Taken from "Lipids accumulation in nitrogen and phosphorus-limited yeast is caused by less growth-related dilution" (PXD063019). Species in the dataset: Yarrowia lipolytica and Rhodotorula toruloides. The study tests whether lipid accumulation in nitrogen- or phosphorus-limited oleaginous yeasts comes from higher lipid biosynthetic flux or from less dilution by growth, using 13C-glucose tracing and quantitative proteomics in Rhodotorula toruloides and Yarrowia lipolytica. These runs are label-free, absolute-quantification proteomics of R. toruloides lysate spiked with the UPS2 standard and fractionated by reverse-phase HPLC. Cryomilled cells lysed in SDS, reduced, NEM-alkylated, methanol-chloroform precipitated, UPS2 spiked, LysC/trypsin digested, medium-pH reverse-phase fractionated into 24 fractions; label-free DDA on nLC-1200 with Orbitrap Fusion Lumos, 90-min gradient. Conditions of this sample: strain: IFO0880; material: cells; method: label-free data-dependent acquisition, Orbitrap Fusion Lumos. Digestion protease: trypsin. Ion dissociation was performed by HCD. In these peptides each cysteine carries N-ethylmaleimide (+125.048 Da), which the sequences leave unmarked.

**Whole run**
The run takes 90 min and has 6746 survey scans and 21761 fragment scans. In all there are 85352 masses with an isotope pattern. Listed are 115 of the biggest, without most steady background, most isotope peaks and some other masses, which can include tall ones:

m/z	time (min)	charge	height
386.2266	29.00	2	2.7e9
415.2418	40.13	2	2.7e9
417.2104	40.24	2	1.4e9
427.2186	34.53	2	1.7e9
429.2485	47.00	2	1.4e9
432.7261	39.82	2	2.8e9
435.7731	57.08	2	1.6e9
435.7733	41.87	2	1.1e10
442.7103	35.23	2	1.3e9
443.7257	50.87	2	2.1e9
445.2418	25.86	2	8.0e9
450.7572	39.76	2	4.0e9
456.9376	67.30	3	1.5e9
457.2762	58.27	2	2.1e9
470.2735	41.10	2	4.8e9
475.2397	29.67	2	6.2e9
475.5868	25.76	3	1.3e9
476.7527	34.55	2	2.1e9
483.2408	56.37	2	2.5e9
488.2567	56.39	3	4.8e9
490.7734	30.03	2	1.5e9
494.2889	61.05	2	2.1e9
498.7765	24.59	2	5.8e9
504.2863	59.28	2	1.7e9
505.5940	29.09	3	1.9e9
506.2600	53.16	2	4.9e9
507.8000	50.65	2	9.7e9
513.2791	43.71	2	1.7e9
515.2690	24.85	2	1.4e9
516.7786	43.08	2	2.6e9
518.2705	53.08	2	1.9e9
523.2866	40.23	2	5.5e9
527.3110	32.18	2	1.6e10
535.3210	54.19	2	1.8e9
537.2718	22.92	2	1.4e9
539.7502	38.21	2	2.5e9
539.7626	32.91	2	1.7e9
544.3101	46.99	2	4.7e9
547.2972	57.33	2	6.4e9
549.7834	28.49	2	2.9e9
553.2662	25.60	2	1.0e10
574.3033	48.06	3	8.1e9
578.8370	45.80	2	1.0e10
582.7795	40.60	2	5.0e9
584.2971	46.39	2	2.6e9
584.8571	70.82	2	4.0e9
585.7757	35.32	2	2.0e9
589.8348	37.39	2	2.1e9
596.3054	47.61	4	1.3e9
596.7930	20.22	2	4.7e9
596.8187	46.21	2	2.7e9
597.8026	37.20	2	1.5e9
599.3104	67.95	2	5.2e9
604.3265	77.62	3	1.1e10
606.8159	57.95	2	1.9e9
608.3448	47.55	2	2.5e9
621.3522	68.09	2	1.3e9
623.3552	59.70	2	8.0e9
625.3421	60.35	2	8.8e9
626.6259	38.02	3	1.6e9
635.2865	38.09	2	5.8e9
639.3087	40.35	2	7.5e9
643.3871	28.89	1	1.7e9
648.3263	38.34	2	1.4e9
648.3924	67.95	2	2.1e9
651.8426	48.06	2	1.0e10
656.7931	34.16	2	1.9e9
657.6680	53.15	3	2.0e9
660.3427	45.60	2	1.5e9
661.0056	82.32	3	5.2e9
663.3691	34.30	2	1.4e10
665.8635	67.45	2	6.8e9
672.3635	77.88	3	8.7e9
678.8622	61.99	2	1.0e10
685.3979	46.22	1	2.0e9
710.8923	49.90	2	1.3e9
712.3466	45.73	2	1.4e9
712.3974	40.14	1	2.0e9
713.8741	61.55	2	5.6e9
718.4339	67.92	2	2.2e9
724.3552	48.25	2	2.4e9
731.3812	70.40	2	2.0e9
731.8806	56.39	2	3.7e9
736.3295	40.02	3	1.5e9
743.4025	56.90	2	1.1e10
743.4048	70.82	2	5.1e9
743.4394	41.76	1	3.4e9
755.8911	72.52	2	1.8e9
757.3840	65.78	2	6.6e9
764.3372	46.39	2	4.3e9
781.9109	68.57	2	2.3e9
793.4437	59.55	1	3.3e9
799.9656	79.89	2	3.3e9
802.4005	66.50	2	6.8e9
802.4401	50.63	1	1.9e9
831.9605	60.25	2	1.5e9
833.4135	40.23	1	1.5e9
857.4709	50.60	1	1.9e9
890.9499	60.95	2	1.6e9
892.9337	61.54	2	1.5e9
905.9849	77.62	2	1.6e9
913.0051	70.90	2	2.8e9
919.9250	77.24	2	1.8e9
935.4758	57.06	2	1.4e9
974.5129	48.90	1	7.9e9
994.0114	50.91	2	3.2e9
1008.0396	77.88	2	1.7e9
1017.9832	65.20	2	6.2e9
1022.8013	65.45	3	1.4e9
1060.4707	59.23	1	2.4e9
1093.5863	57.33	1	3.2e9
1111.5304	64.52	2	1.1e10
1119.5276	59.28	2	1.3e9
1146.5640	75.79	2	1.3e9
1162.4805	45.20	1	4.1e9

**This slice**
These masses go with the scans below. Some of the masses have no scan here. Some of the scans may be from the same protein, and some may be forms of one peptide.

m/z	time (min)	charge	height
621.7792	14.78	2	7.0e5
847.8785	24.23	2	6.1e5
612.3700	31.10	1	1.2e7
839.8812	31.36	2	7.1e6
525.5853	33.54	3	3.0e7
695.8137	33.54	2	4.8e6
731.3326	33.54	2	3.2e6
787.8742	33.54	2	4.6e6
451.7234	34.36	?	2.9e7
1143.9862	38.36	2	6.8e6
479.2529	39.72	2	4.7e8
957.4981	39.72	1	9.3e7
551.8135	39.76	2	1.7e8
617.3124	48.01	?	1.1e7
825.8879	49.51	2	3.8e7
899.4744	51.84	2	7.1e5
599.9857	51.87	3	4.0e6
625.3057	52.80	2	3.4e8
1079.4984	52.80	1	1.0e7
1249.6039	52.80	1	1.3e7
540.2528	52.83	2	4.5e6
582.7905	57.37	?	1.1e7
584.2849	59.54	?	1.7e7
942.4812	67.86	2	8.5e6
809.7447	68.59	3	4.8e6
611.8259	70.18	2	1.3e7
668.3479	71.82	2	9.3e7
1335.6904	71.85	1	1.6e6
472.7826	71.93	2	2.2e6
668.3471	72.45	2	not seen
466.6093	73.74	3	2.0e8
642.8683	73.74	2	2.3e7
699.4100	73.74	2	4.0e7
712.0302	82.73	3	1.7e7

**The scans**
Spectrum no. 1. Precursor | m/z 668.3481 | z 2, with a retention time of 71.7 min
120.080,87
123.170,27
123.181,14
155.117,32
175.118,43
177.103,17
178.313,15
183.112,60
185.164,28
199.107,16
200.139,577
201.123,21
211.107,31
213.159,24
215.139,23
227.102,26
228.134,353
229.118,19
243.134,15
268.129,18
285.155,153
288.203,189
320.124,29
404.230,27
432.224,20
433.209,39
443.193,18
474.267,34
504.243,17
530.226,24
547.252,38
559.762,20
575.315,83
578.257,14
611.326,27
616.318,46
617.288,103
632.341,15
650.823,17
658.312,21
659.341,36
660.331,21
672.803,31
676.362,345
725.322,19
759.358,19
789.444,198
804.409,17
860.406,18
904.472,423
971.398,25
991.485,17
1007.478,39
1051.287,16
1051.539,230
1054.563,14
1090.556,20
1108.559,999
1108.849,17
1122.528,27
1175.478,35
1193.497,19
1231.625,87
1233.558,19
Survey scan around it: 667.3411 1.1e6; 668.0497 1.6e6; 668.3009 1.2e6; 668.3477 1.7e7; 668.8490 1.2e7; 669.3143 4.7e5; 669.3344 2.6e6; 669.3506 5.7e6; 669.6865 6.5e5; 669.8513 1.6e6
Ions assigned: 120.080 [immonium F] | 175.118 [y1] | 200.139 [a2] | 201.123 [internal-DI-28] | 211.107 [b2-17] | 215.139 [internal-IT] | 228.134 [b2] | 229.118 [internal-DI] | 268.129 [b3-17] | 285.155 [b3] | 288.203 [y2] | 320.124 [internal-GFD] | 404.230 [a4] | 432.224 [b4] | 433.209 [internal-LGFD] | 474.267 [y4] | 530.226 [b5-17] | 547.252 [b5] | 575.315 [y5] | 611.326 [y11^2] | 632.341 [a6] | 659.341 [prec-18^2] | 660.331 [b6] | 676.362 [y6] | 789.444 [y7] | 904.472 [y8] | 1051.539 [y9] | 1090.556 [y10-18] | 1108.559 [y10]
Proposed sequence: NLGFDITTADLR
Chance of being right: 99%
Protein: BY PROTMAP: gi|342320658|gb|EGU12597.1| Ribosomal processing [Rhodotorula glutinis ATCC 204091] (FGENESH: predicted gene_1.172, A0A0K3CB04)

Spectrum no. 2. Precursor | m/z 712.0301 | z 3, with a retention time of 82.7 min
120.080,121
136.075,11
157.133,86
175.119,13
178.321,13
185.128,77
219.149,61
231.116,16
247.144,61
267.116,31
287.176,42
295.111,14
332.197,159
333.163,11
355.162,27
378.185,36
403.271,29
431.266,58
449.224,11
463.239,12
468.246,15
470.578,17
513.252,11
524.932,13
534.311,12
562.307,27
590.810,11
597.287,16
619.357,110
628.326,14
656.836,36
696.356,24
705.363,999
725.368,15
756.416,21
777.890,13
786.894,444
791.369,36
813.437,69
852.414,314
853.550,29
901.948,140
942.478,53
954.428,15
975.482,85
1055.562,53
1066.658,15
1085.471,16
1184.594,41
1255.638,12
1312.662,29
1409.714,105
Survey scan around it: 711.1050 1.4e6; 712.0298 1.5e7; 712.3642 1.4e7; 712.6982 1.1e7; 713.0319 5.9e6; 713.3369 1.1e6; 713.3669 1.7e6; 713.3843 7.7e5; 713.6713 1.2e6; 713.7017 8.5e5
Ions assigned: 120.080 [immonium F] | 136.075 [immonium Y] | 157.133 [a2] | 175.119 [y1] | 185.128 [b2] | 219.149 [internal-FV-28] | 231.116 [internal-VM] | 247.144 [internal-FV] | 267.116 [internal-MY-28] | 295.111 [internal-MY] | 332.197 [b3] | 355.162 [internal-PGAE] | 378.185 [internal-FVM] | 403.271 [a4] | 431.266 [b4] | 468.246 [internal-PGAEL] | 534.311 [a5] | 562.307 [b5] | 597.287 [internal-PGAELE] | 619.357 [y5] | 628.326 [y11^2] | 656.836 [y12^2] | 696.356 [y13-18^2] | 705.363 [y13^2] | 725.368 [b6] | 756.416 [y6] | 777.890 [y14-18^2] | 786.894 [y14^2] | 813.437 [y7] | 852.414 [y15^2] | 901.948 [y16^2] | 942.478 [y8] | 975.482 [y17^2] | 1055.562 [y9] | 1255.638 [y11] | 1312.662 [y12] | 1409.714 [y13]
Proposed sequence: ALFVMYPGAELEGHPSFLR
Chance of being right: 99%
Protein: GTPase (FGENESH: predicted gene_2.160, A0A0K3C9D0)

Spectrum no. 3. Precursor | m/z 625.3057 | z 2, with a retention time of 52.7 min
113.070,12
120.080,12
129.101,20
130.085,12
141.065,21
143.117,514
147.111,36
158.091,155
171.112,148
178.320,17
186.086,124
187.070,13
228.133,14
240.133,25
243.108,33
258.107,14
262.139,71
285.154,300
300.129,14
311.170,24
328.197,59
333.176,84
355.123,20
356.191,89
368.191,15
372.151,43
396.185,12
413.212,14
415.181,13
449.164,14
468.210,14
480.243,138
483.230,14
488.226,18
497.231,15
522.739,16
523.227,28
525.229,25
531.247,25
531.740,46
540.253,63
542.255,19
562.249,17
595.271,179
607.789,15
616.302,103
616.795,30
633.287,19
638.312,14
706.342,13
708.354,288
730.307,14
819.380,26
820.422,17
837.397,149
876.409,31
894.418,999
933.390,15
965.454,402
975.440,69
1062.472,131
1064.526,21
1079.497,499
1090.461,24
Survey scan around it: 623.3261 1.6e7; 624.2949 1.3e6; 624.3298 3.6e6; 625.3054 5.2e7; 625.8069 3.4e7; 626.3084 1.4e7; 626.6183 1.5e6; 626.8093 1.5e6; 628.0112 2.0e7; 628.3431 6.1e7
Ions assigned: 120.080 [immonium F] | 129.101 [y1-18] | 130.085 [y1-17] | 143.117 [a2] | 147.111 [y1] | 158.091 [internal-NA-28] | 171.112 [b2] | 186.086 [internal-NA] | 187.070 [internal-GE] | 228.133 [internal-IN] | 243.108 [internal-NAG] | 258.107 [internal-AGE] | 262.139 [y2] | 285.154 [b3] | 328.197 [a4] | 333.176 [y3] | 356.191 [b4] | 372.151 [internal-NAGE] | 396.185 [b5-17] | 413.212 [b5] | 415.181 [internal-GEID] | 449.164 [internal-DFAD] | 480.243 [y4] | 483.230 [y9^2] | 525.229 [b6-17] | 531.247 [y10-18^2] | 531.740 [y10-17^2] | 540.253 [y10^2] | 542.255 [b6] | 595.271 [y5] | 616.302 [prec-18^2] | 616.795 [prec-17^2] | 638.312 [b7-17] | 708.354 [y6] | 819.380 [y7-18] | 837.397 [y7] | 876.409 [y8-18] | 894.418 [y8] | 965.454 [y9] | 1062.472 [y10-17] | 1079.497 [y10]
Proposed sequence: GINAGEIDFADK
Chance of being right: 99%
Protein: Acetyl-CoA hydrolase (AAT19DRAFT_13797, A0A2T0A9S8)

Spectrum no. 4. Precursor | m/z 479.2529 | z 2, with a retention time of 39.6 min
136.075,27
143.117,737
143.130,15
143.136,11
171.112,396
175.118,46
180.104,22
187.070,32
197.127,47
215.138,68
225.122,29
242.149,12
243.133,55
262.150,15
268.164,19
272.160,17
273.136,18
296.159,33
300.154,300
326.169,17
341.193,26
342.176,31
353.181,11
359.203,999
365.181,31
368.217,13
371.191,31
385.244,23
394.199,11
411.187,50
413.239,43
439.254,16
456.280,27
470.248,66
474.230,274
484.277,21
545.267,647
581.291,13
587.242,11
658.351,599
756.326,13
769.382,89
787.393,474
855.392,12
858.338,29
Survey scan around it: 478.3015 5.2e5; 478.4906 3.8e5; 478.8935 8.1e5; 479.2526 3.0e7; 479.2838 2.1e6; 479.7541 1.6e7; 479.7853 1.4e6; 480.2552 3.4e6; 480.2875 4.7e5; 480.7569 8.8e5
Ions assigned: 175.118 [y1] | 187.070 [b2] | 262.150 [y2] | 272.160 [a3] | 273.136 [y5^2] | 300.154 [b3] | 341.193 [y3-18] | 342.176 [y3-17] | 359.203 [y3] | 385.244 [a4] | 413.239 [b4] | 456.280 [a5] | 470.248 [prec-18^2] | 474.230 [y4] | 484.277 [b5] | 545.267 [y5] | 581.291 [b6-18] | 658.351 [y6]
Proposed sequence: ADLLADPSR
Chance of being right: 99%
Protein: Uncharacterized protein (FGENESH: predicted gene_1.2, A0A0K3CAG7)

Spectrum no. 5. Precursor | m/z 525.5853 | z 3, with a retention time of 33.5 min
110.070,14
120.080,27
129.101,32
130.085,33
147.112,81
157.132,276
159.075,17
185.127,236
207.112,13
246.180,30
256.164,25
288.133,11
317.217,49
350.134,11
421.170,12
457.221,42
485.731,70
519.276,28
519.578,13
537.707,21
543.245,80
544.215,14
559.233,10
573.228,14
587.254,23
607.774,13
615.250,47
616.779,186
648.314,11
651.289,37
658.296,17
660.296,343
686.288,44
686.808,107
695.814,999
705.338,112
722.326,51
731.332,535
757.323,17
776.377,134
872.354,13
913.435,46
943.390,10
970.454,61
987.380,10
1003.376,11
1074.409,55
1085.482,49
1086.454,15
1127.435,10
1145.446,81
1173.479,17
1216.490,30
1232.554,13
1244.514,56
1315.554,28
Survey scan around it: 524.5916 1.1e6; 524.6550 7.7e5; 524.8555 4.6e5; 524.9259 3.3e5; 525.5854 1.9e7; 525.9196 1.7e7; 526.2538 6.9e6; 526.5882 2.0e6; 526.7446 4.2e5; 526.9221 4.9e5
Ions assigned: 110.070 [immonium H] | 120.080 [immonium F] | 129.101 [y1-18] | 130.085 [y1-17] | 147.112 [y1] | 157.132 [a2] | 159.075 [internal-AS] | 185.127 [b2] | 246.180 [y2] | 256.164 [b3] | 317.217 [y3] | 350.134 [internal-SFD] | 421.170 [internal-ASFD] | 457.221 [y9^2] | 485.731 [y10^2] | 519.276 [y5] | 519.578 [prec-18^3] | 543.245 [y11^2] | 607.774 [y12-18^2] | 616.779 [y12^2] | 648.314 [y6] | 651.289 [y13-18^2] | 660.296 [y13^2] | 686.808 [y14-18^2] | 695.814 [y14^2] | 705.338 [y7] | 722.326 [y15-18^2] | 731.332 [y15^2] | 776.377 [y8] | 913.435 [y9] | 970.454 [y10] | 1085.482 [y11] | 1232.554 [y12]
Proposed sequence: LAASFDGHAGESDAVK
Chance of being right: 99%
Protein: Pre-mRNA-processing factor 19 (FGENESH: predicted gene_1.769, A0A0K3C7T7)

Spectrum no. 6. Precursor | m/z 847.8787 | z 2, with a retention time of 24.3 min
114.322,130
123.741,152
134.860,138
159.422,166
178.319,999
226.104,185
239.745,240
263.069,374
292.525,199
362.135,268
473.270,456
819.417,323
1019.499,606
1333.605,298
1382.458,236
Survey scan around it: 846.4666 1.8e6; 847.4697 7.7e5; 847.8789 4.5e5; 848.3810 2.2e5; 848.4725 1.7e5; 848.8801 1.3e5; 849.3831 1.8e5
Ions assigned: 263.069 [b2] | 362.135 [b3] | 473.270 [y5] | 819.417 [y9] | 1019.499 [y11] | 1333.605 [y14]
Proposed sequence: M[+15.9949]DVDAQAESSTAPSAAK
Chance of being right: 90%
Protein: BY PROTMAP: gi|342320658|gb|EGU12597.1| Ribosomal processing [Rhodotorula glutinis ATCC 204091] (FGENESH: predicted gene_1.172, A0A0K3CB04)

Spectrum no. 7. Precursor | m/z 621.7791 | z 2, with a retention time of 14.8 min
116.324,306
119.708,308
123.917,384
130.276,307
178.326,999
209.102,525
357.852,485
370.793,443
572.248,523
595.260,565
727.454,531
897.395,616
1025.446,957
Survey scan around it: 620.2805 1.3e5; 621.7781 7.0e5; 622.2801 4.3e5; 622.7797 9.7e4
Ions assigned: 209.102 [b2] | 595.260 [b6] | 897.395 [b9] | 1025.446 [b10]
Proposed sequence: AHSMPASSQQQA
Chance of being right: 75%
Protein: SCAMP family-domain containing protein (AAT19DRAFT_15335, A0A2T0A6X7), if the peptide is right

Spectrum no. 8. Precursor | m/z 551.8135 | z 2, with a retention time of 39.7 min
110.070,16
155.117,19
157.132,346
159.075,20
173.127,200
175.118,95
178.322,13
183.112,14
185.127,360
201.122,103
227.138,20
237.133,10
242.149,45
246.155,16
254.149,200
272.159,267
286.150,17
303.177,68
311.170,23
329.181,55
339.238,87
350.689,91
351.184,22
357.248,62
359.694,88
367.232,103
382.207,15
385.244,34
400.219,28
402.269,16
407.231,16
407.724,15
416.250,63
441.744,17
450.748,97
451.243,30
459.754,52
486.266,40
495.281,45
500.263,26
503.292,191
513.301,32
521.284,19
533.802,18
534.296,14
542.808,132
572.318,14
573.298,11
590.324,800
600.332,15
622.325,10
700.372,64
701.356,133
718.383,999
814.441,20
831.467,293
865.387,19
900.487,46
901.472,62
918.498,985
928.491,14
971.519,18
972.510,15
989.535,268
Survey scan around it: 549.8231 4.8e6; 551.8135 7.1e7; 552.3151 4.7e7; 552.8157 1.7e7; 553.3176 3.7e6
Ions assigned: 157.132 [a2] | 159.075 [internal-AS] | 173.127 [internal-SL-28] | 175.118 [y1] | 183.112 [internal-SL-18] | 185.127 [b2] | 201.122 [internal-SL] | 242.149 [internal-LQ] | 254.149 [b3-18] | 272.159 [b3] | 286.150 [y2-17] | 303.177 [y2] | 311.170 [internal-SLQ-18] | 329.181 [internal-SLQ] | 350.689 [y6-18^2] | 351.184 [y6-17^2] | 357.248 [a4] | 359.694 [y6^2] | 367.232 [b4-18] | 385.244 [b4] | 400.219 [internal-ASLQ] | 407.231 [y7-18^2] | 407.724 [y7-17^2] | 450.748 [y8-18^2] | 451.243 [y8-17^2] | 459.754 [y8^2] | 486.266 [y4-17] | 503.292 [y4] | 513.301 [b5] | 542.808 [prec-18^2] | 572.318 [y5-18] | 573.298 [y5-17] | 590.324 [y5] | 600.332 [b6] | 700.372 [y6-18] | 701.356 [y6-17] | 718.383 [y6] | 814.441 [y7-17] | 831.467 [y7] | 900.487 [y8-18] | 901.472 [y8-17] | 918.498 [y8] | 971.519 [y9-18] | 972.510 [y9-17] | 989.535 [y9]
Proposed sequence: LASLQSSLQR
Chance of being right: 99%
Protein: Structural maintenance of chromosomes protein 5 (FGENESH: predicted gene_5.146, A0A0K3CDW1)

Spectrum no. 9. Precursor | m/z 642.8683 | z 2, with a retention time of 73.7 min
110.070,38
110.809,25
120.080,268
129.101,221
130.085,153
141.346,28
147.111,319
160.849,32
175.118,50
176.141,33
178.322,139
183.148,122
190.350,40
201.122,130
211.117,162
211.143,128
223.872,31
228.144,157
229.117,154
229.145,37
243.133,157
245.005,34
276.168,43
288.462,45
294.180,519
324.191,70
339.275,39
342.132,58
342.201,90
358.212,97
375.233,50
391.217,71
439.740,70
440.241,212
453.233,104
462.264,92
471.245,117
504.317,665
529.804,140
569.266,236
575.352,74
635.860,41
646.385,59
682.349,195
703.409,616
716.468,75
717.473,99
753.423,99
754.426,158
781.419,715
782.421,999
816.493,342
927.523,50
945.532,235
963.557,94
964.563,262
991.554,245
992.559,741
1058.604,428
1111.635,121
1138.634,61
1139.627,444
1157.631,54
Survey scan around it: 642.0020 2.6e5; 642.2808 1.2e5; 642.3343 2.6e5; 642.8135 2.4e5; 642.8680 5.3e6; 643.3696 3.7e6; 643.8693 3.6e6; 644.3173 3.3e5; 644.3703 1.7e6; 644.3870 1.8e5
Ions assigned: 120.080 [immonium F] | 129.101 [y1-18] | 130.085 [y1-17] | 147.111 [y1] | 211.117 [b2-17] | 228.144 [b2] | 276.168 [y2-18] | 294.180 [y2] | 358.212 [internal-PLF] | 391.217 [b7^2] | 439.740 [b8^2] | 504.317 [y4] | 569.266 [b5] | 682.349 [b6] | 716.468 [y6] | 753.423 [a7] | 781.419 [b7] | 963.557 [a9] | 991.554 [b9] | 1138.634 [b10]
Proposed sequence: ARPEDLVPLFK
Chance of being right: 99%
Protein: Acetyl-CoA hydrolase (AAT19DRAFT_13797, A0A2T0A9S8)

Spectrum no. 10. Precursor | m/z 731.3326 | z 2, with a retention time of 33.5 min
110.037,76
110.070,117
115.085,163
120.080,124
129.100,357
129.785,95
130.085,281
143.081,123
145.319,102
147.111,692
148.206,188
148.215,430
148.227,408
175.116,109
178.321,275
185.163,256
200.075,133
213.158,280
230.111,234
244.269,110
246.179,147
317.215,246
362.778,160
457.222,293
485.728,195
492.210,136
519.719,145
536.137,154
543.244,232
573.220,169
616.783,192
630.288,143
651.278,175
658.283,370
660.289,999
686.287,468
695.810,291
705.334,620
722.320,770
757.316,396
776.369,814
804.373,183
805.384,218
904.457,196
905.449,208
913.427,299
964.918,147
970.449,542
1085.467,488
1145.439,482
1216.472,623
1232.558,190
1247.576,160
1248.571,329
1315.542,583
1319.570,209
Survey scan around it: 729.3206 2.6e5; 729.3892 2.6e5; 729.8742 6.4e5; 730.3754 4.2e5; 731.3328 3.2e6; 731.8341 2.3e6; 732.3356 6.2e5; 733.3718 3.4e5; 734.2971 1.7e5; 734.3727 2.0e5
Against scan 5, this peptide measures about 113.08 Da lighter. The two peak together, so the shorter may have broken off the longer in the ion source. Shared peaks include that scan's y10, y10^2, y11, y11^2, y12, y12^2, y13^2 and y14^2. Shifted by that mass: scan 5's b3 to 143.081 (b2 here).
Ions assigned: 110.070 [immonium H] | 115.085 [a2] | 120.080 [immonium F] | 129.100 [y1-18] | 130.085 [y1-17] | 143.081 [b2] | 147.111 [y1] | 230.111 [b3] | 246.179 [y2] | 317.215 [y3] | 457.222 [y9^2] | 485.728 [y10^2] | 492.210 [b5] | 543.244 [y11^2] | 573.220 [b12^2] | 616.783 [y12^2] | 651.278 [y13-18^2] | 658.283 [b14^2] | 660.289 [y13^2] | 686.287 [b7] | 695.810 [y14^2] | 705.334 [y7] | 722.320 [prec-18^2] | 757.316 [b8] | 776.369 [y8] | 913.427 [y9] | 970.449 [y10] | 1085.467 [y11] | 1145.439 [b12] | 1216.472 [b13] | 1232.558 [y12] | 1315.542 [b14] | 1319.570 [y13]
Proposed sequence: AASFDGHAGESDAVK
Chance of being right: 99%
Protein: Pre-mRNA-processing factor 19 (FGENESH: predicted gene_1.769, A0A0K3C7T7)

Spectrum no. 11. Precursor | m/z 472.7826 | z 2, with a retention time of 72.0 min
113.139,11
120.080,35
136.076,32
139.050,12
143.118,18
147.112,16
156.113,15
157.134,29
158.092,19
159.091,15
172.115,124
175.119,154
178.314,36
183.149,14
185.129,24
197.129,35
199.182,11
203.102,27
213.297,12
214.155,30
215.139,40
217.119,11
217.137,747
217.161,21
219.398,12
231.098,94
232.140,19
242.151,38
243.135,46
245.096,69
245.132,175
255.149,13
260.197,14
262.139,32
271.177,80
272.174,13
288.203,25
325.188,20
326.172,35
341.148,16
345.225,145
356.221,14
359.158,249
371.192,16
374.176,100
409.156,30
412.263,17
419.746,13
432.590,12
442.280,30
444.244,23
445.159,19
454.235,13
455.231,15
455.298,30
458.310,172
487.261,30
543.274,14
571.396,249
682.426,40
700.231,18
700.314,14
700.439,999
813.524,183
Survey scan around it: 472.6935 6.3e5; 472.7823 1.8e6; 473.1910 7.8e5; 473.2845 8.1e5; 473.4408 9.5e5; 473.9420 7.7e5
Ions assigned: 158.092 [y1-17] | 175.119 [y1] | 215.139 [internal-LE-28] | 217.137 [a2] | 243.135 [internal-LE] | 245.132 [b2] | 271.177 [y2-17] | 288.203 [y2] | 345.225 [y3] | 356.221 [internal-LEI] | 374.176 [b3] | 458.310 [y4] | 487.261 [b4] | 571.396 [y5] | 682.426 [y6-18] | 700.439 [y6] | 813.524 [y7]
Proposed sequence: MLEILGIR
Chance of being right: 50%
Runners-up: MIEILGIR (50%)
I/L variants: identical fragment masses.
Protein: Sodium/hydrogen exchanger (FGENESH: predicted gene_13.28, A0A0K3CNS7)

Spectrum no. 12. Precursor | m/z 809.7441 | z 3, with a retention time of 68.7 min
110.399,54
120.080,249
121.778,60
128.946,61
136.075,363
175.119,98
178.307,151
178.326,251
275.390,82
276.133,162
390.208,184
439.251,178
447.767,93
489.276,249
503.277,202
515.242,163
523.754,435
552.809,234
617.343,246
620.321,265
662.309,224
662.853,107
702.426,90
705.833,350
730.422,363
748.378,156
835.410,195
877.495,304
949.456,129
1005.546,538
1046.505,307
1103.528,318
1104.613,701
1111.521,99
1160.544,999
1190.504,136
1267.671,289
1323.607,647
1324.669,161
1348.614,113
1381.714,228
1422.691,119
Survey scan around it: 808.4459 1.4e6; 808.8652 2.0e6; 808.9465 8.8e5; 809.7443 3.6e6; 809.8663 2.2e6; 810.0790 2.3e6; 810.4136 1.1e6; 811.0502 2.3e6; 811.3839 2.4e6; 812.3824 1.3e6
Ions assigned: 120.080 [immonium F] | 136.075 [immonium Y] | 175.119 [y1] | 276.133 [internal-FQ] | 390.208 [y3] | 439.251 [b7^2] | 489.276 [y4] | 503.277 [b8^2] | 515.242 [y9-17^2] | 523.754 [y9^2] | 552.809 [b9^2] | 617.343 [b5] | 620.321 [y5] | 662.309 [y12^2] | 662.853 [b11^2] | 702.426 [a6] | 730.422 [b6] | 748.378 [y6] | 835.410 [y7] | 877.495 [b7] | 949.456 [y8] | 1005.546 [b8] | 1046.505 [y9] | 1103.528 [y10] | 1104.613 [b9] | 1160.544 [y11] | 1267.671 [b10] | 1323.607 [y12] | 1381.714 [b12] | 1422.691 [y13]
Proposed sequence: TRYPVLFQVYGGPNSQMVNTR
Chance of being right: 99%
Protein: Dipeptidyl aminopeptidase (FGENESH: predicted gene_9.36, A0A0K3CGM0)

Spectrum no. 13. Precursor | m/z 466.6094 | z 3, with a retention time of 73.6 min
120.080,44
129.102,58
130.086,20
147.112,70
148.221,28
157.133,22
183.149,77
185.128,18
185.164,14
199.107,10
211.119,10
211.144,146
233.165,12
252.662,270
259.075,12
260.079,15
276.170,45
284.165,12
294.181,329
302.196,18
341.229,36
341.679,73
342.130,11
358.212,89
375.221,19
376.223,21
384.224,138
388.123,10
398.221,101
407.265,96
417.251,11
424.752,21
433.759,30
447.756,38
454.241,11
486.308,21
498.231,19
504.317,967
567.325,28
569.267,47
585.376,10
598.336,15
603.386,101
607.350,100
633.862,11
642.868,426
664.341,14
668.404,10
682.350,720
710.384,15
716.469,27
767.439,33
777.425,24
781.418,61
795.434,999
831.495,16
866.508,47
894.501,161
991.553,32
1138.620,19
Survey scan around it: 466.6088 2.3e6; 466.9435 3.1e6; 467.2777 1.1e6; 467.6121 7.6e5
Relative to scan 9, this peptide measures about 113.08 Da heavier. The two peak together, so the shorter may have broken off the longer in the ion source. Recurring here: scan 9's y1, y2, y4 and y6. Shifted by that mass, divided by the ion's charge: that scan's b2 to 341.229 (b3 here), b5 to 682.350 (b6 here), b6 to 795.434 (b7 here), b7 to 894.501 (b8 here), b7^2 to 447.756 (b8^2 here).
Ions assigned: 120.080 [immonium F] | 129.102 [y1-18] | 130.086 [y1-17] | 147.112 [y1] | 157.133 [a2] | 183.149 [internal-PL-28] | 185.128 [b2] | 211.144 [internal-PL] | 252.662 [y4^2] | 276.170 [y2-18] | 284.165 [b5^2] | 294.181 [y2] | 302.196 [y5^2] | 341.229 [b3] | 341.679 [b6^2] | 342.130 [internal-PED] | 358.212 [internal-PLF] | 398.221 [b7^2] | 407.265 [y3] | 447.756 [b8^2] | 454.241 [internal-ARPE] | 486.308 [y4-18] | 498.231 [internal-RPED] | 504.317 [y4] | 567.325 [b5] | 603.386 [y5] | 607.350 [y10^2] | 633.862 [y11-18^2] | 642.868 [y11^2] | 664.341 [b6-18] | 682.350 [b6] | 716.469 [y6] | 767.439 [a7] | 777.425 [b7-18] | 795.434 [b7] | 831.495 [y7] | 866.508 [a8] | 894.501 [b8] | 991.553 [b9]
Proposed sequence: LARPEDLVPLFK
Chance of being right: 99%
Protein: Acetyl-CoA hydrolase (AAT19DRAFT_13797, A0A2T0A9S8)

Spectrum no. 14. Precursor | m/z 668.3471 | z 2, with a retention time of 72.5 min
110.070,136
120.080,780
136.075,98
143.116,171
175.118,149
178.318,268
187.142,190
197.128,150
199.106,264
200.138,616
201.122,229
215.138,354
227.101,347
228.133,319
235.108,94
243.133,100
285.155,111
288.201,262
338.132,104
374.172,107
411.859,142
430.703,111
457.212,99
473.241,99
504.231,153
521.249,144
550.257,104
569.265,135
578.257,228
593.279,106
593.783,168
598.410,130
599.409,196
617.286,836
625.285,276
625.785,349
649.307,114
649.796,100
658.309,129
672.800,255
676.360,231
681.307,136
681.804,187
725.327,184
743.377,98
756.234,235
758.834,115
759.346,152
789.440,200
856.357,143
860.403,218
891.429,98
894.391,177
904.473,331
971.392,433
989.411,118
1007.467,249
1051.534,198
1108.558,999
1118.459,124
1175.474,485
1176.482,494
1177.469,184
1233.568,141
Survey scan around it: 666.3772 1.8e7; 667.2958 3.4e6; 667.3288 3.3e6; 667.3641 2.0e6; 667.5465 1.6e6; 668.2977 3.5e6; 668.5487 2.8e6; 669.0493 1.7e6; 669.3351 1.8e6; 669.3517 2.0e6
The same precursor as scan 1. Recurring here: that scan's b3, y1, y2, y6, y7, y8, y9 and y10.
Ions assigned: 120.080 [immonium F] | 175.118 [y1] | 200.138 [a2] | 228.133 [b2] | 285.155 [b3] | 288.201 [y2] | 676.360 [y6] | 743.377 [b7-18] | 789.440 [y7] | 904.473 [y8] | 1051.534 [y9] | 1108.558 [y10]
Proposed sequence: NLGFDITTADLR
Chance of being right: 99%
Protein: BY PROTMAP: gi|342320658|gb|EGU12597.1| Ribosomal processing [Rhodotorula glutinis ATCC 204091] (FGENESH: predicted gene_1.172, A0A0K3CB04)

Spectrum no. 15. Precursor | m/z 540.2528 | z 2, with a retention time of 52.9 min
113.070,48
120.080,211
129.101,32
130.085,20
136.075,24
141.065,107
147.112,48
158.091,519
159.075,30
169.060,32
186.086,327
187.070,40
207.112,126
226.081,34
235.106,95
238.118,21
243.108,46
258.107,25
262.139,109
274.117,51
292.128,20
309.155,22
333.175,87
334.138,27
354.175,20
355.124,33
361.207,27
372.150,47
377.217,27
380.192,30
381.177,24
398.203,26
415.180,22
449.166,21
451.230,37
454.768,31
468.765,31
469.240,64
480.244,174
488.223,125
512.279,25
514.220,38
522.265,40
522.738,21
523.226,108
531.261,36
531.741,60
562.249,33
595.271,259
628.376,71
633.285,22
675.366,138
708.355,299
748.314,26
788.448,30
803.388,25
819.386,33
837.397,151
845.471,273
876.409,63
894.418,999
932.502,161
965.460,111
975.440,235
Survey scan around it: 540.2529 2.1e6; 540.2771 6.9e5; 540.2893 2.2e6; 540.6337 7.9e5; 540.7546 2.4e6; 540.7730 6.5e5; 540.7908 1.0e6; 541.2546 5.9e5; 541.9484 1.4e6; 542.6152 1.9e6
Against scan 3, the neutral mass is about 170.11 Da lighter. The two peak together, so the shorter may have broken off the longer in the ion source. The peaks in common include that scan's y2, y3, y4, y5, y6, y7, y8 and y9. Moved by the same mass: that scan's b4 to 186.086 (b2 here), b5 to 243.108 (b3 here), b6 to 372.150 (b4 here).
Ions assigned: 120.080 [immonium F] | 129.101 [y1-18] | 130.085 [y1-17] | 147.112 [y1] | 158.091 [a2] | 159.075 [internal-GE-28] | 169.060 [b2-17] | 186.086 [b2] | 187.070 [internal-GE] | 226.081 [b3-17] | 243.108 [b3] | 258.107 [internal-AGE] | 262.139 [y2] | 333.175 [y3] | 334.138 [internal-DFA] | 355.124 [b4-17] | 372.150 [b4] | 415.180 [internal-GEID] | 449.166 [internal-DFAD] | 480.244 [y4] | 531.741 [prec-17^2] | 595.271 [y5] | 708.355 [y6] | 819.386 [y7-18] | 837.397 [y7] | 876.409 [y8-18] | 894.418 [y8] | 965.460 [y9]
Proposed sequence: NAGEIDFADK
Chance of being right: 99%
Protein: Acetyl-CoA hydrolase (AAT19DRAFT_13797, A0A2T0A9S8)

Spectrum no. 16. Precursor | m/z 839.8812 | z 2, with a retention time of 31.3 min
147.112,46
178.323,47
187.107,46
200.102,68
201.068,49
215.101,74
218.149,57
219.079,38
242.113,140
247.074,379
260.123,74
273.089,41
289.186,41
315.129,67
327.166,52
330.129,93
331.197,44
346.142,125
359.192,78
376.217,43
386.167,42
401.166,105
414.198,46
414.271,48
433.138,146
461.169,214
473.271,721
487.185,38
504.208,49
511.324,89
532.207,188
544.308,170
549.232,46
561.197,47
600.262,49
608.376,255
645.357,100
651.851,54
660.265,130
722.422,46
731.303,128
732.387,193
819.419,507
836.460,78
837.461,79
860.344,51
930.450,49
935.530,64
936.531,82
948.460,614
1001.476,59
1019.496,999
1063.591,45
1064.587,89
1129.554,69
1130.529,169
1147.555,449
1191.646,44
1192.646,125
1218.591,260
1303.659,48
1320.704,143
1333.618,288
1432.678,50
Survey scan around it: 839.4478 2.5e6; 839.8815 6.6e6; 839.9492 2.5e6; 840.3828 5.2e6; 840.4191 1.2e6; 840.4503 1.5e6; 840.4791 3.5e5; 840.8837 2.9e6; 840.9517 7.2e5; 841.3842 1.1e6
Compared with scan 6, this peptide measures about 15.99 Da lighter. The peaks in common include scan 6's y5, y9, y11 and y14. Shifted by that mass: that scan's b2 to 247.074, b3 to 346.142.
Ions assigned: 147.112 [y1] | 187.107 [internal-DV-28] | 200.102 [internal-AQ] | 215.101 [internal-DV] | 218.149 [y2] | 219.079 [a2] | 242.113 [internal-STA-18] | 247.074 [b2] | 260.123 [internal-STA] | 289.186 [y3] | 315.129 [internal-DAQ] | 327.166 [internal-APSA] | 330.129 [internal-DVD] | 346.142 [b3] | 359.192 [y4-17] | 376.217 [y4] | 386.167 [internal-DAQA] | 401.166 [internal-DVDA] | 414.198 [internal-VDAQ] | 461.169 [b4] | 473.271 [y5] | 504.208 [a5] | 532.207 [b5] | 544.308 [y6] | 645.357 [y7] | 660.265 [b6] | 731.303 [b7] | 732.387 [y8] | 819.419 [y9] | 860.344 [b8] | 930.450 [y10-18] | 948.460 [y10] | 1019.496 [y11] | 1129.554 [y12-18] | 1130.529 [y12-17] | 1147.555 [y12] | 1218.591 [y13] | 1333.618 [y14] | 1432.678 [y15]
Proposed sequence: MDVDAQAESSTAPSAAK
Chance of being right: 99%
Protein: BY PROTMAP: gi|342320658|gb|EGU12597.1| Ribosomal processing [Rhodotorula glutinis ATCC 204091] (FGENESH: predicted gene_1.172, A0A0K3CB04)

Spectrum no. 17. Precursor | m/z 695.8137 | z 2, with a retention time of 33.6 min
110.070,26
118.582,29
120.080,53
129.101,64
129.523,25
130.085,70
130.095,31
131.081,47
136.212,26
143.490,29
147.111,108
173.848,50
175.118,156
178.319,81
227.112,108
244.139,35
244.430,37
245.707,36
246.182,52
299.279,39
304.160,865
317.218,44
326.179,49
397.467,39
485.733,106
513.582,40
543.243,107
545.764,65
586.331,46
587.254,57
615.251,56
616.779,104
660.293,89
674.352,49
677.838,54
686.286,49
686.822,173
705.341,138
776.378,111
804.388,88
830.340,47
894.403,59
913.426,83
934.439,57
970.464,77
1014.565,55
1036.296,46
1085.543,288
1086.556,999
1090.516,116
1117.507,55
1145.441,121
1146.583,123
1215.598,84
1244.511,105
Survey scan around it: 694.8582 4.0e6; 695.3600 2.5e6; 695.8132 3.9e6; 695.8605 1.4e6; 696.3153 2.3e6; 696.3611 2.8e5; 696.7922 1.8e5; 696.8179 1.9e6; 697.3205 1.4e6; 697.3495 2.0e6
Compared with scan 10, the neutral mass is about 71.04 Da lighter. The two peak together, so the shorter may have broken off the longer in the ion source. The peaks in common include scan 10's y7, y8, y9, y10, y10^2, y11^2, y12^2 and y13^2. Shifted by that mass: scan 10's b7 to 615.251 (b6 here), b8 to 686.286 (b7 here), b13 to 1145.441 (b12 here), b14 to 1244.511 (b13 here).
Ions assigned: 110.070 [immonium H] | 120.080 [immonium F] | 129.101 [y1-18] | 130.085 [y1-17] | 131.081 [a2] | 147.111 [y1] | 246.182 [y2] | 317.218 [y3] | 485.733 [y10^2] | 543.243 [y11^2] | 587.254 [a6] | 615.251 [b6] | 616.779 [y12^2] | 660.293 [y13^2] | 686.286 [b7] | 705.341 [y7] | 776.378 [y8] | 913.426 [y9] | 970.464 [y10] | 1145.441 [b12] | 1244.511 [b13]
Proposed sequence: ASFDGHAGESDAVK
Chance of being right: 99%
Protein: Pre-mRNA-processing factor 19 (FGENESH: predicted gene_1.769, A0A0K3C7T7)

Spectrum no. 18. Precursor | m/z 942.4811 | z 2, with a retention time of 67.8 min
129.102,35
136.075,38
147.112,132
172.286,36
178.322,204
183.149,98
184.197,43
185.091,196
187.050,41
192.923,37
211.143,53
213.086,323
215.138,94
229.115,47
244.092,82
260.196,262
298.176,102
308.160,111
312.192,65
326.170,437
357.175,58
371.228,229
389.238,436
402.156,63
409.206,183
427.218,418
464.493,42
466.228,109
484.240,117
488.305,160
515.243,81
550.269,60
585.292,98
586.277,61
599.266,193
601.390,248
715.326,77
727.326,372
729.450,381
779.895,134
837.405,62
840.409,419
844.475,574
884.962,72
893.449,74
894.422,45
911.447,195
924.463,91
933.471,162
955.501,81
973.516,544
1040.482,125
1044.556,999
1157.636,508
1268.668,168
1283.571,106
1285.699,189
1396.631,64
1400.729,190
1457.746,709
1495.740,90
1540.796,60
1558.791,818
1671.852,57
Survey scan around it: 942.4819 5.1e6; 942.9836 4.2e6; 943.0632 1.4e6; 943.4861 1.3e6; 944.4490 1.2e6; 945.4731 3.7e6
Ions assigned: 129.102 [y1-18] | 147.112 [y1] | 183.149 [internal-PI-28] | 185.091 [a2] | 211.143 [internal-PI] | 213.086 [b2] | 215.138 [internal-IT] | 229.115 [internal-VE] | 244.092 [internal-DQ] | 260.196 [y2] | 298.176 [a3] | 308.160 [b3-18] | 312.192 [internal-PIT] | 326.170 [b3] | 357.175 [internal-DQL] | 371.228 [y3-18] | 389.238 [y3] | 409.206 [b4-18] | 427.218 [b4] | 466.228 [b5-18] | 484.240 [b5] | 488.305 [y4] | 599.266 [b6] | 601.390 [y5] | 727.326 [b7] | 729.450 [y6] | 779.895 [y14^2] | 840.409 [b8] | 844.475 [y7] | 884.962 [y16^2] | 894.422 [b9-17] | 911.447 [b9] | 933.471 [prec-18^2] | 955.501 [y8-18] | 973.516 [y8] | 1040.482 [b10] | 1044.556 [y9] | 1157.636 [y10] | 1268.668 [y11-17] | 1283.571 [b12] | 1285.699 [y11] | 1400.729 [y12] | 1457.746 [y13] | 1495.740 [b14] | 1540.796 [y14-18] | 1558.791 [y14] | 1671.852 [y15]
Proposed sequence: DPITGDQLAEDQLVEIK
Chance of being right: 99%
Protein: Pre-mRNA-processing factor 19 (FGENESH: predicted gene_1.769, A0A0K3C7T7)

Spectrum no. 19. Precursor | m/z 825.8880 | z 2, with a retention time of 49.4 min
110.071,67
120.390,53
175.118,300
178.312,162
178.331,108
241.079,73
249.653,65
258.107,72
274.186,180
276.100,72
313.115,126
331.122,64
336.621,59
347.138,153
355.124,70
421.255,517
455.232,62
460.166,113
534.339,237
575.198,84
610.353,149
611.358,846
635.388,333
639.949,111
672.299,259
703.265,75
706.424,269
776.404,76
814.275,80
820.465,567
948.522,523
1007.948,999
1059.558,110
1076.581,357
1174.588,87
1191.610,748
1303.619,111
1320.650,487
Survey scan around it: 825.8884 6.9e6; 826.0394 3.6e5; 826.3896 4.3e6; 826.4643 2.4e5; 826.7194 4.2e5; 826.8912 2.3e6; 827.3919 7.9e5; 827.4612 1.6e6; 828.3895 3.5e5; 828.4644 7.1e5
Ions assigned: 175.118 [y1] | 258.107 [internal-QE] | 274.186 [y2] | 313.115 [b3-18] | 331.122 [b3] | 421.255 [y3] | 460.166 [b4] | 534.339 [y4] | 575.198 [b5] | 635.388 [y5] | 706.424 [y6] | 814.275 [b7-17] | 820.465 [y7] | 948.522 [y8] | 1059.558 [y9-17] | 1076.581 [y9] | 1174.588 [y10-17] | 1191.610 [y10] | 1303.619 [y11-17] | 1320.650 [y11]
Proposed sequence: DSQEDQQNATLFVR
Chance of being right: 99%
Protein: BY PROTMAP: gi|342320658|gb|EGU12597.1| Ribosomal processing [Rhodotorula glutinis ATCC 204091] (FGENESH: predicted gene_1.172, A0A0K3CB04)

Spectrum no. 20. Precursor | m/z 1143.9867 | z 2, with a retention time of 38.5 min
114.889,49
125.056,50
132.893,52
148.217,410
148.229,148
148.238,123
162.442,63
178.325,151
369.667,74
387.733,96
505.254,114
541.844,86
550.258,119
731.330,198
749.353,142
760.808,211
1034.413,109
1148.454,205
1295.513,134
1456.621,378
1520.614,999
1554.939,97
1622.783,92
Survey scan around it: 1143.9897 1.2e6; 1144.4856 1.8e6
Ions assigned: 505.254 [y4] | 749.353 [b8-18] | 760.808 [y16^2] | 1034.413 [y11] | 1148.454 [y13] | 1295.513 [y14] | 1456.621 [y16-64] | 1520.614 [y16]
Proposed sequence: TGGSTYSLPQM[+15.9949]GGGGGGGEDMQAR
Chance of being right: 60%
Protein: SCAMP family-domain containing protein (AAT19DRAFT_15335, A0A2T0A6X7), if the peptide is right

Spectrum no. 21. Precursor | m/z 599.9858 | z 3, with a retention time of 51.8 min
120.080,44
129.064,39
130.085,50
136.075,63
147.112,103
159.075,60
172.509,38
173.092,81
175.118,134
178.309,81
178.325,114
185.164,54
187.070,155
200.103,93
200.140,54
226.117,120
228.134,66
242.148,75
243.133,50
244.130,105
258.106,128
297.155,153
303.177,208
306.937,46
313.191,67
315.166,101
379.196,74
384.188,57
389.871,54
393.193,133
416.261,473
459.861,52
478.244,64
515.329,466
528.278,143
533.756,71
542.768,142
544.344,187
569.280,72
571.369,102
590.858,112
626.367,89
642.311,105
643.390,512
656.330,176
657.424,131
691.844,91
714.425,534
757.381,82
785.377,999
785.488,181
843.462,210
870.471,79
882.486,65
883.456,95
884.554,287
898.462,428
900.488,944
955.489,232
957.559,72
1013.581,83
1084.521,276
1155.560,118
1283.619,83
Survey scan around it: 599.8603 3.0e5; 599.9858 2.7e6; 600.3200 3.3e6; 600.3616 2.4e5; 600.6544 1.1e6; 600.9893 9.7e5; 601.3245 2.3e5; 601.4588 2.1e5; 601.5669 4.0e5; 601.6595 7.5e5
Ions assigned: 159.075 [internal-GE-28] | 175.118 [y1] | 187.070 [internal-GE] | 200.103 [internal-AQ] | 200.140 [internal-QV-28] | 228.134 [internal-QV] | 242.148 [internal-LQ] | 243.133 [internal-LE] | 258.106 [internal-EQ] | 303.177 [y2] | 384.188 [b6-18^2] | 393.193 [b6^2] | 416.261 [y3] | 478.244 [b8^2] | 515.329 [y4] | 528.278 [b4] | 533.756 [b9-18^2] | 542.768 [b9^2] | 569.280 [b10-18^2] | 626.367 [y5-17] | 642.311 [b11^2] | 643.390 [y5] | 656.330 [b5] | 691.844 [b12^2] | 714.425 [y6] | 757.381 [a6] | 785.377 [b6] | 843.462 [y7] | 870.471 [a7] | 882.486 [y8-18] | 883.456 [y8-17] | 898.462 [b7] | 900.488 [y8] | 955.489 [b8] | 1013.581 [y9] | 1084.521 [b9] | 1155.560 [b10] | 1283.619 [b11]
Proposed sequence: ERLEQELGEAQVLQR
Chance of being right: 98%
Protein: Structural maintenance of chromosomes protein 5 (FGENESH: predicted gene_5.146, A0A0K3CDW1)

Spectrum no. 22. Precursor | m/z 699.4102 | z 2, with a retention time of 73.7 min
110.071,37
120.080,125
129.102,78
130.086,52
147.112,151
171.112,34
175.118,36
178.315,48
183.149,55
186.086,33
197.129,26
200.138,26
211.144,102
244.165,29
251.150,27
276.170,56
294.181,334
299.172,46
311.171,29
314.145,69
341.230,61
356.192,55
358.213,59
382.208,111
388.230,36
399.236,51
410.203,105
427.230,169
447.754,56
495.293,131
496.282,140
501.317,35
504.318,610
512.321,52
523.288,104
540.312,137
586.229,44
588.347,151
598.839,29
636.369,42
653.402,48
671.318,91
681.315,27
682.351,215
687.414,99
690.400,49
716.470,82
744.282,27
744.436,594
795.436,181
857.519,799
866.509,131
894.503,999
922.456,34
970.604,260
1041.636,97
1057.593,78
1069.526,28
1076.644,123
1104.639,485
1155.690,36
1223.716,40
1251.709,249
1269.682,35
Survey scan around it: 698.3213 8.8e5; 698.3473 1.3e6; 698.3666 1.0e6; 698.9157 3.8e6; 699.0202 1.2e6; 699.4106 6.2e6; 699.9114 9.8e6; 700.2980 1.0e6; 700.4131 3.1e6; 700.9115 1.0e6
The same neutral mass as scan 13, at another charge and at about the same time. Shared peaks include that scan's b6, b7, b8, b8^2, y1, y2, y4 and y6.
Ions assigned: 120.080 [immonium F] | 129.102 [y1-18] | 130.086 [y1-17] | 147.112 [y1] | 183.149 [internal-PL-28] | 197.129 [internal-VP] | 211.144 [internal-PL] | 276.170 [y2-18] | 294.181 [y2] | 341.230 [b3] | 358.213 [internal-PLF] | 447.754 [b8^2] | 496.282 [b9^2] | 504.318 [y4] | 598.839 [y10-17^2] | 682.351 [b6] | 690.400 [prec-18^2] | 716.470 [y6] | 795.436 [b7] | 866.509 [a8] | 894.503 [b8] | 1057.593 [y9] | 1076.644 [a10] | 1104.639 [b10] | 1223.716 [a11] | 1251.709 [b11]
Proposed sequence: LARPEDLVPLFK
Chance of being right: 99%
Protein: Acetyl-CoA hydrolase (AAT19DRAFT_13797, A0A2T0A9S8)
Looks chimeric with: LGANAILGVSIAAAR (2+), giving 171.112 [b2] | 175.118 [y1] | 356.192 [b4] | 388.230 [y4] | 427.230 [b5] | 501.317 [y5] | 540.312 [b6] | 588.347 [y6] | 653.402 [b7] | 687.414 [y7] | 744.436 [y8] | 857.519 [y9] | 970.604 [y10] | 1041.636 [y11] | 1155.690 [y12]

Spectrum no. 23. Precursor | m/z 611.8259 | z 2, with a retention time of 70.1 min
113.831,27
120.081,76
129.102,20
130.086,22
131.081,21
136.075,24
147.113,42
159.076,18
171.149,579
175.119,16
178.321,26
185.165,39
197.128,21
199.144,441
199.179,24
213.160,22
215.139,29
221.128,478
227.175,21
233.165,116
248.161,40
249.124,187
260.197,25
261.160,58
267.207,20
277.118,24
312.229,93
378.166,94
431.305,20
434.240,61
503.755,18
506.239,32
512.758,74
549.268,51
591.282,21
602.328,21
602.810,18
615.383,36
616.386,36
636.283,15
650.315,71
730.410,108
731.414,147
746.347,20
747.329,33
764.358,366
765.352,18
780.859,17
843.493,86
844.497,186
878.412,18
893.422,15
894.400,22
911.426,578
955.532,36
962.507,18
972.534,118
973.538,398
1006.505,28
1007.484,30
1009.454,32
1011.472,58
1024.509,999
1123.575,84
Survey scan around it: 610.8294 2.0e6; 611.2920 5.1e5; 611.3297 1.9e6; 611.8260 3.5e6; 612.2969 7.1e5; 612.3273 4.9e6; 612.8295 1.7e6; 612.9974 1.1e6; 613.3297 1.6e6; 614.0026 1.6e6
Ions assigned: 120.081 [immonium F] | 129.102 [y1-18] | 130.086 [y1-17] | 147.113 [y1] | 171.149 [a2] | 185.165 [internal-VL-28] | 199.144 [b2] | 213.160 [internal-VL] | 233.165 [internal-LF-28] | 248.161 [y2] | 261.160 [internal-LF] | 312.229 [b3] | 434.240 [y3] | 503.755 [y8-18^2] | 512.758 [y8^2] | 549.268 [y4] | 650.315 [y5] | 746.347 [y6-18] | 747.329 [y6-17] | 764.358 [y6] | 893.422 [y7-18] | 894.400 [y7-17] | 911.426 [y7] | 1006.505 [y8-18] | 1007.484 [y8-17] | 1024.509 [y8] | 1123.575 [y9]
Proposed sequence: VVLFNTDWTK
Chance of being right: 99%
Protein: Dipeptidyl aminopeptidase (FGENESH: predicted gene_9.36, A0A0K3CGM0)

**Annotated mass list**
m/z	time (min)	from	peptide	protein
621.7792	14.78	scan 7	AHSMPASSQQQA (uncertain)	SCAMP family-domain containing protein (A0A2T0A6X7), if the peptide is right
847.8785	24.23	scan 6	M[+15.9949]DVDAQAESSTAPSAAK	BY PROTMAP: gi|342320658|gb|EGU12597.1| Ribosomal processing [Rhodotorula glutinis ATCC 204091] (A0A0K3CB04)
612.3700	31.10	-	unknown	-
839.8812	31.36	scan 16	MDVDAQAESSTAPSAAK	BY PROTMAP: gi|342320658|gb|EGU12597.1| Ribosomal processing [Rhodotorula glutinis ATCC 204091] (A0A0K3CB04)
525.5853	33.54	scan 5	LAASFDGHAGESDAVK	Pre-mRNA-processing factor 19 (A0A0K3C7T7)
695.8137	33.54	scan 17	ASFDGHAGESDAVK	Pre-mRNA-processing factor 19 (A0A0K3C7T7)
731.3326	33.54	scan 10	AASFDGHAGESDAVK	Pre-mRNA-processing factor 19 (A0A0K3C7T7)
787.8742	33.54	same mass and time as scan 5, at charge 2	LAASFDGHAGESDAVK	Pre-mRNA-processing factor 19 (A0A0K3C7T7)
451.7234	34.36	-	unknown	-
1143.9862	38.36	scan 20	TGGSTYSLPQM[+15.9949]GGGGGGGEDMQAR (uncertain)	SCAMP family-domain containing protein (A0A2T0A6X7), if the peptide is right
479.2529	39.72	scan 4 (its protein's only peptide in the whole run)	ADLLADPSR	Uncharacterized protein (A0A0K3CAG7) (rests on one peptide)
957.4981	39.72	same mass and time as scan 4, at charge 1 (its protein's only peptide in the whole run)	ADLLADPSR	Uncharacterized protein (A0A0K3CAG7) (rests on one peptide)
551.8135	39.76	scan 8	LASLQSSLQR	Structural maintenance of chromosomes protein 5 (A0A0K3CDW1)
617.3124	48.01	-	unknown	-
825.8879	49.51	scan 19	DSQEDQQNATLFVR	BY PROTMAP: gi|342320658|gb|EGU12597.1| Ribosomal processing [Rhodotorula glutinis ATCC 204091] (A0A0K3CB04)
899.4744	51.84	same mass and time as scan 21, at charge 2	ERLEQELGEAQVLQR	Structural maintenance of chromosomes protein 5 (A0A0K3CDW1)
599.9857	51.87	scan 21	ERLEQELGEAQVLQR	Structural maintenance of chromosomes protein 5 (A0A0K3CDW1)
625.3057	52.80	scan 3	GINAGEIDFADK	Acetyl-CoA hydrolase (A0A2T0A9S8)
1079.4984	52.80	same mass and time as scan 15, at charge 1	NAGEIDFADK	Acetyl-CoA hydrolase (A0A2T0A9S8)
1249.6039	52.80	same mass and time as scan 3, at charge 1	GINAGEIDFADK	Acetyl-CoA hydrolase (A0A2T0A9S8)
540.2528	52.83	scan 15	NAGEIDFADK	Acetyl-CoA hydrolase (A0A2T0A9S8)
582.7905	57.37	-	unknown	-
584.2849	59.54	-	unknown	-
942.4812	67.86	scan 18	DPITGDQLAEDQLVEIK	Pre-mRNA-processing factor 19 (A0A0K3C7T7)
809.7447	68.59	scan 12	TRYPVLFQVYGGPNSQMVNTR	Dipeptidyl aminopeptidase (A0A0K3CGM0)
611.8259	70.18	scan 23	VVLFNTDWTK	Dipeptidyl aminopeptidase (A0A0K3CGM0)
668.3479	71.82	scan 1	NLGFDITTADLR	BY PROTMAP: gi|342320658|gb|EGU12597.1| Ribosomal processing [Rhodotorula glutinis ATCC 204091] (A0A0K3CB04)
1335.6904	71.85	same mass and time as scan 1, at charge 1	NLGFDITTADLR	BY PROTMAP: gi|342320658|gb|EGU12597.1| Ribosomal processing [Rhodotorula glutinis ATCC 204091] (A0A0K3CB04)
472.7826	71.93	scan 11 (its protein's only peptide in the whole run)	MLEILGIR (I or L uncertain)	Sodium/hydrogen exchanger (A0A0K3CNS7) (rests on one peptide)
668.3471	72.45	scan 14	NLGFDITTADLR	BY PROTMAP: gi|342320658|gb|EGU12597.1| Ribosomal processing [Rhodotorula glutinis ATCC 204091] (A0A0K3CB04)
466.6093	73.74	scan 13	LARPEDLVPLFK	Acetyl-CoA hydrolase (A0A2T0A9S8)
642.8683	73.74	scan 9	ARPEDLVPLFK	Acetyl-CoA hydrolase (A0A2T0A9S8)
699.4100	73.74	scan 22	LARPEDLVPLFK	Acetyl-CoA hydrolase (A0A2T0A9S8)
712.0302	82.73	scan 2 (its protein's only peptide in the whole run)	ALFVMYPGAELEGHPSFLR	GTPase (A0A0K3C9D0) (rests on one peptide)

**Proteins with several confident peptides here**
- Scans 1, 6, 14, 16 and 19: 3 peptides of BY PROTMAP: gi|342320658|gb|EGU12597.1| Ribosomal processing [Rhodotorula glutinis ATCC 204091] (FGENESH: predicted gene_1.172, A0A0K3CB04). These scans cover residues 319-335, 426-437 and 620-633 of its 1132 residues.
- Scans 3, 9, 13, 15 and 22: 4 peptides of Acetyl-CoA hydrolase (AAT19DRAFT_13797, A0A2T0A9S8). These scans cover residues 29-40 and 115-126 of its 536 residues.
- Scans 5, 10, 17 and 18: 4 peptides of Pre-mRNA-processing factor 19 (FGENESH: predicted gene_1.769, A0A0K3C7T7). These scans cover residues 40-56 and 396-411 of its 1389 residues.
- Scans 8 and 21: 2 peptides of Structural maintenance of chromosomes protein 5 (FGENESH: predicted gene_5.146, A0A0K3CDW1). These scans cover residues 317-331 and 801-810 of its 1185 residues.
- Scans 12 and 23: 2 peptides of Dipeptidyl aminopeptidase (FGENESH: predicted gene_9.36, A0A0K3CGM0). These scans cover residues 243-252 and 743-763 of its 1002 residues.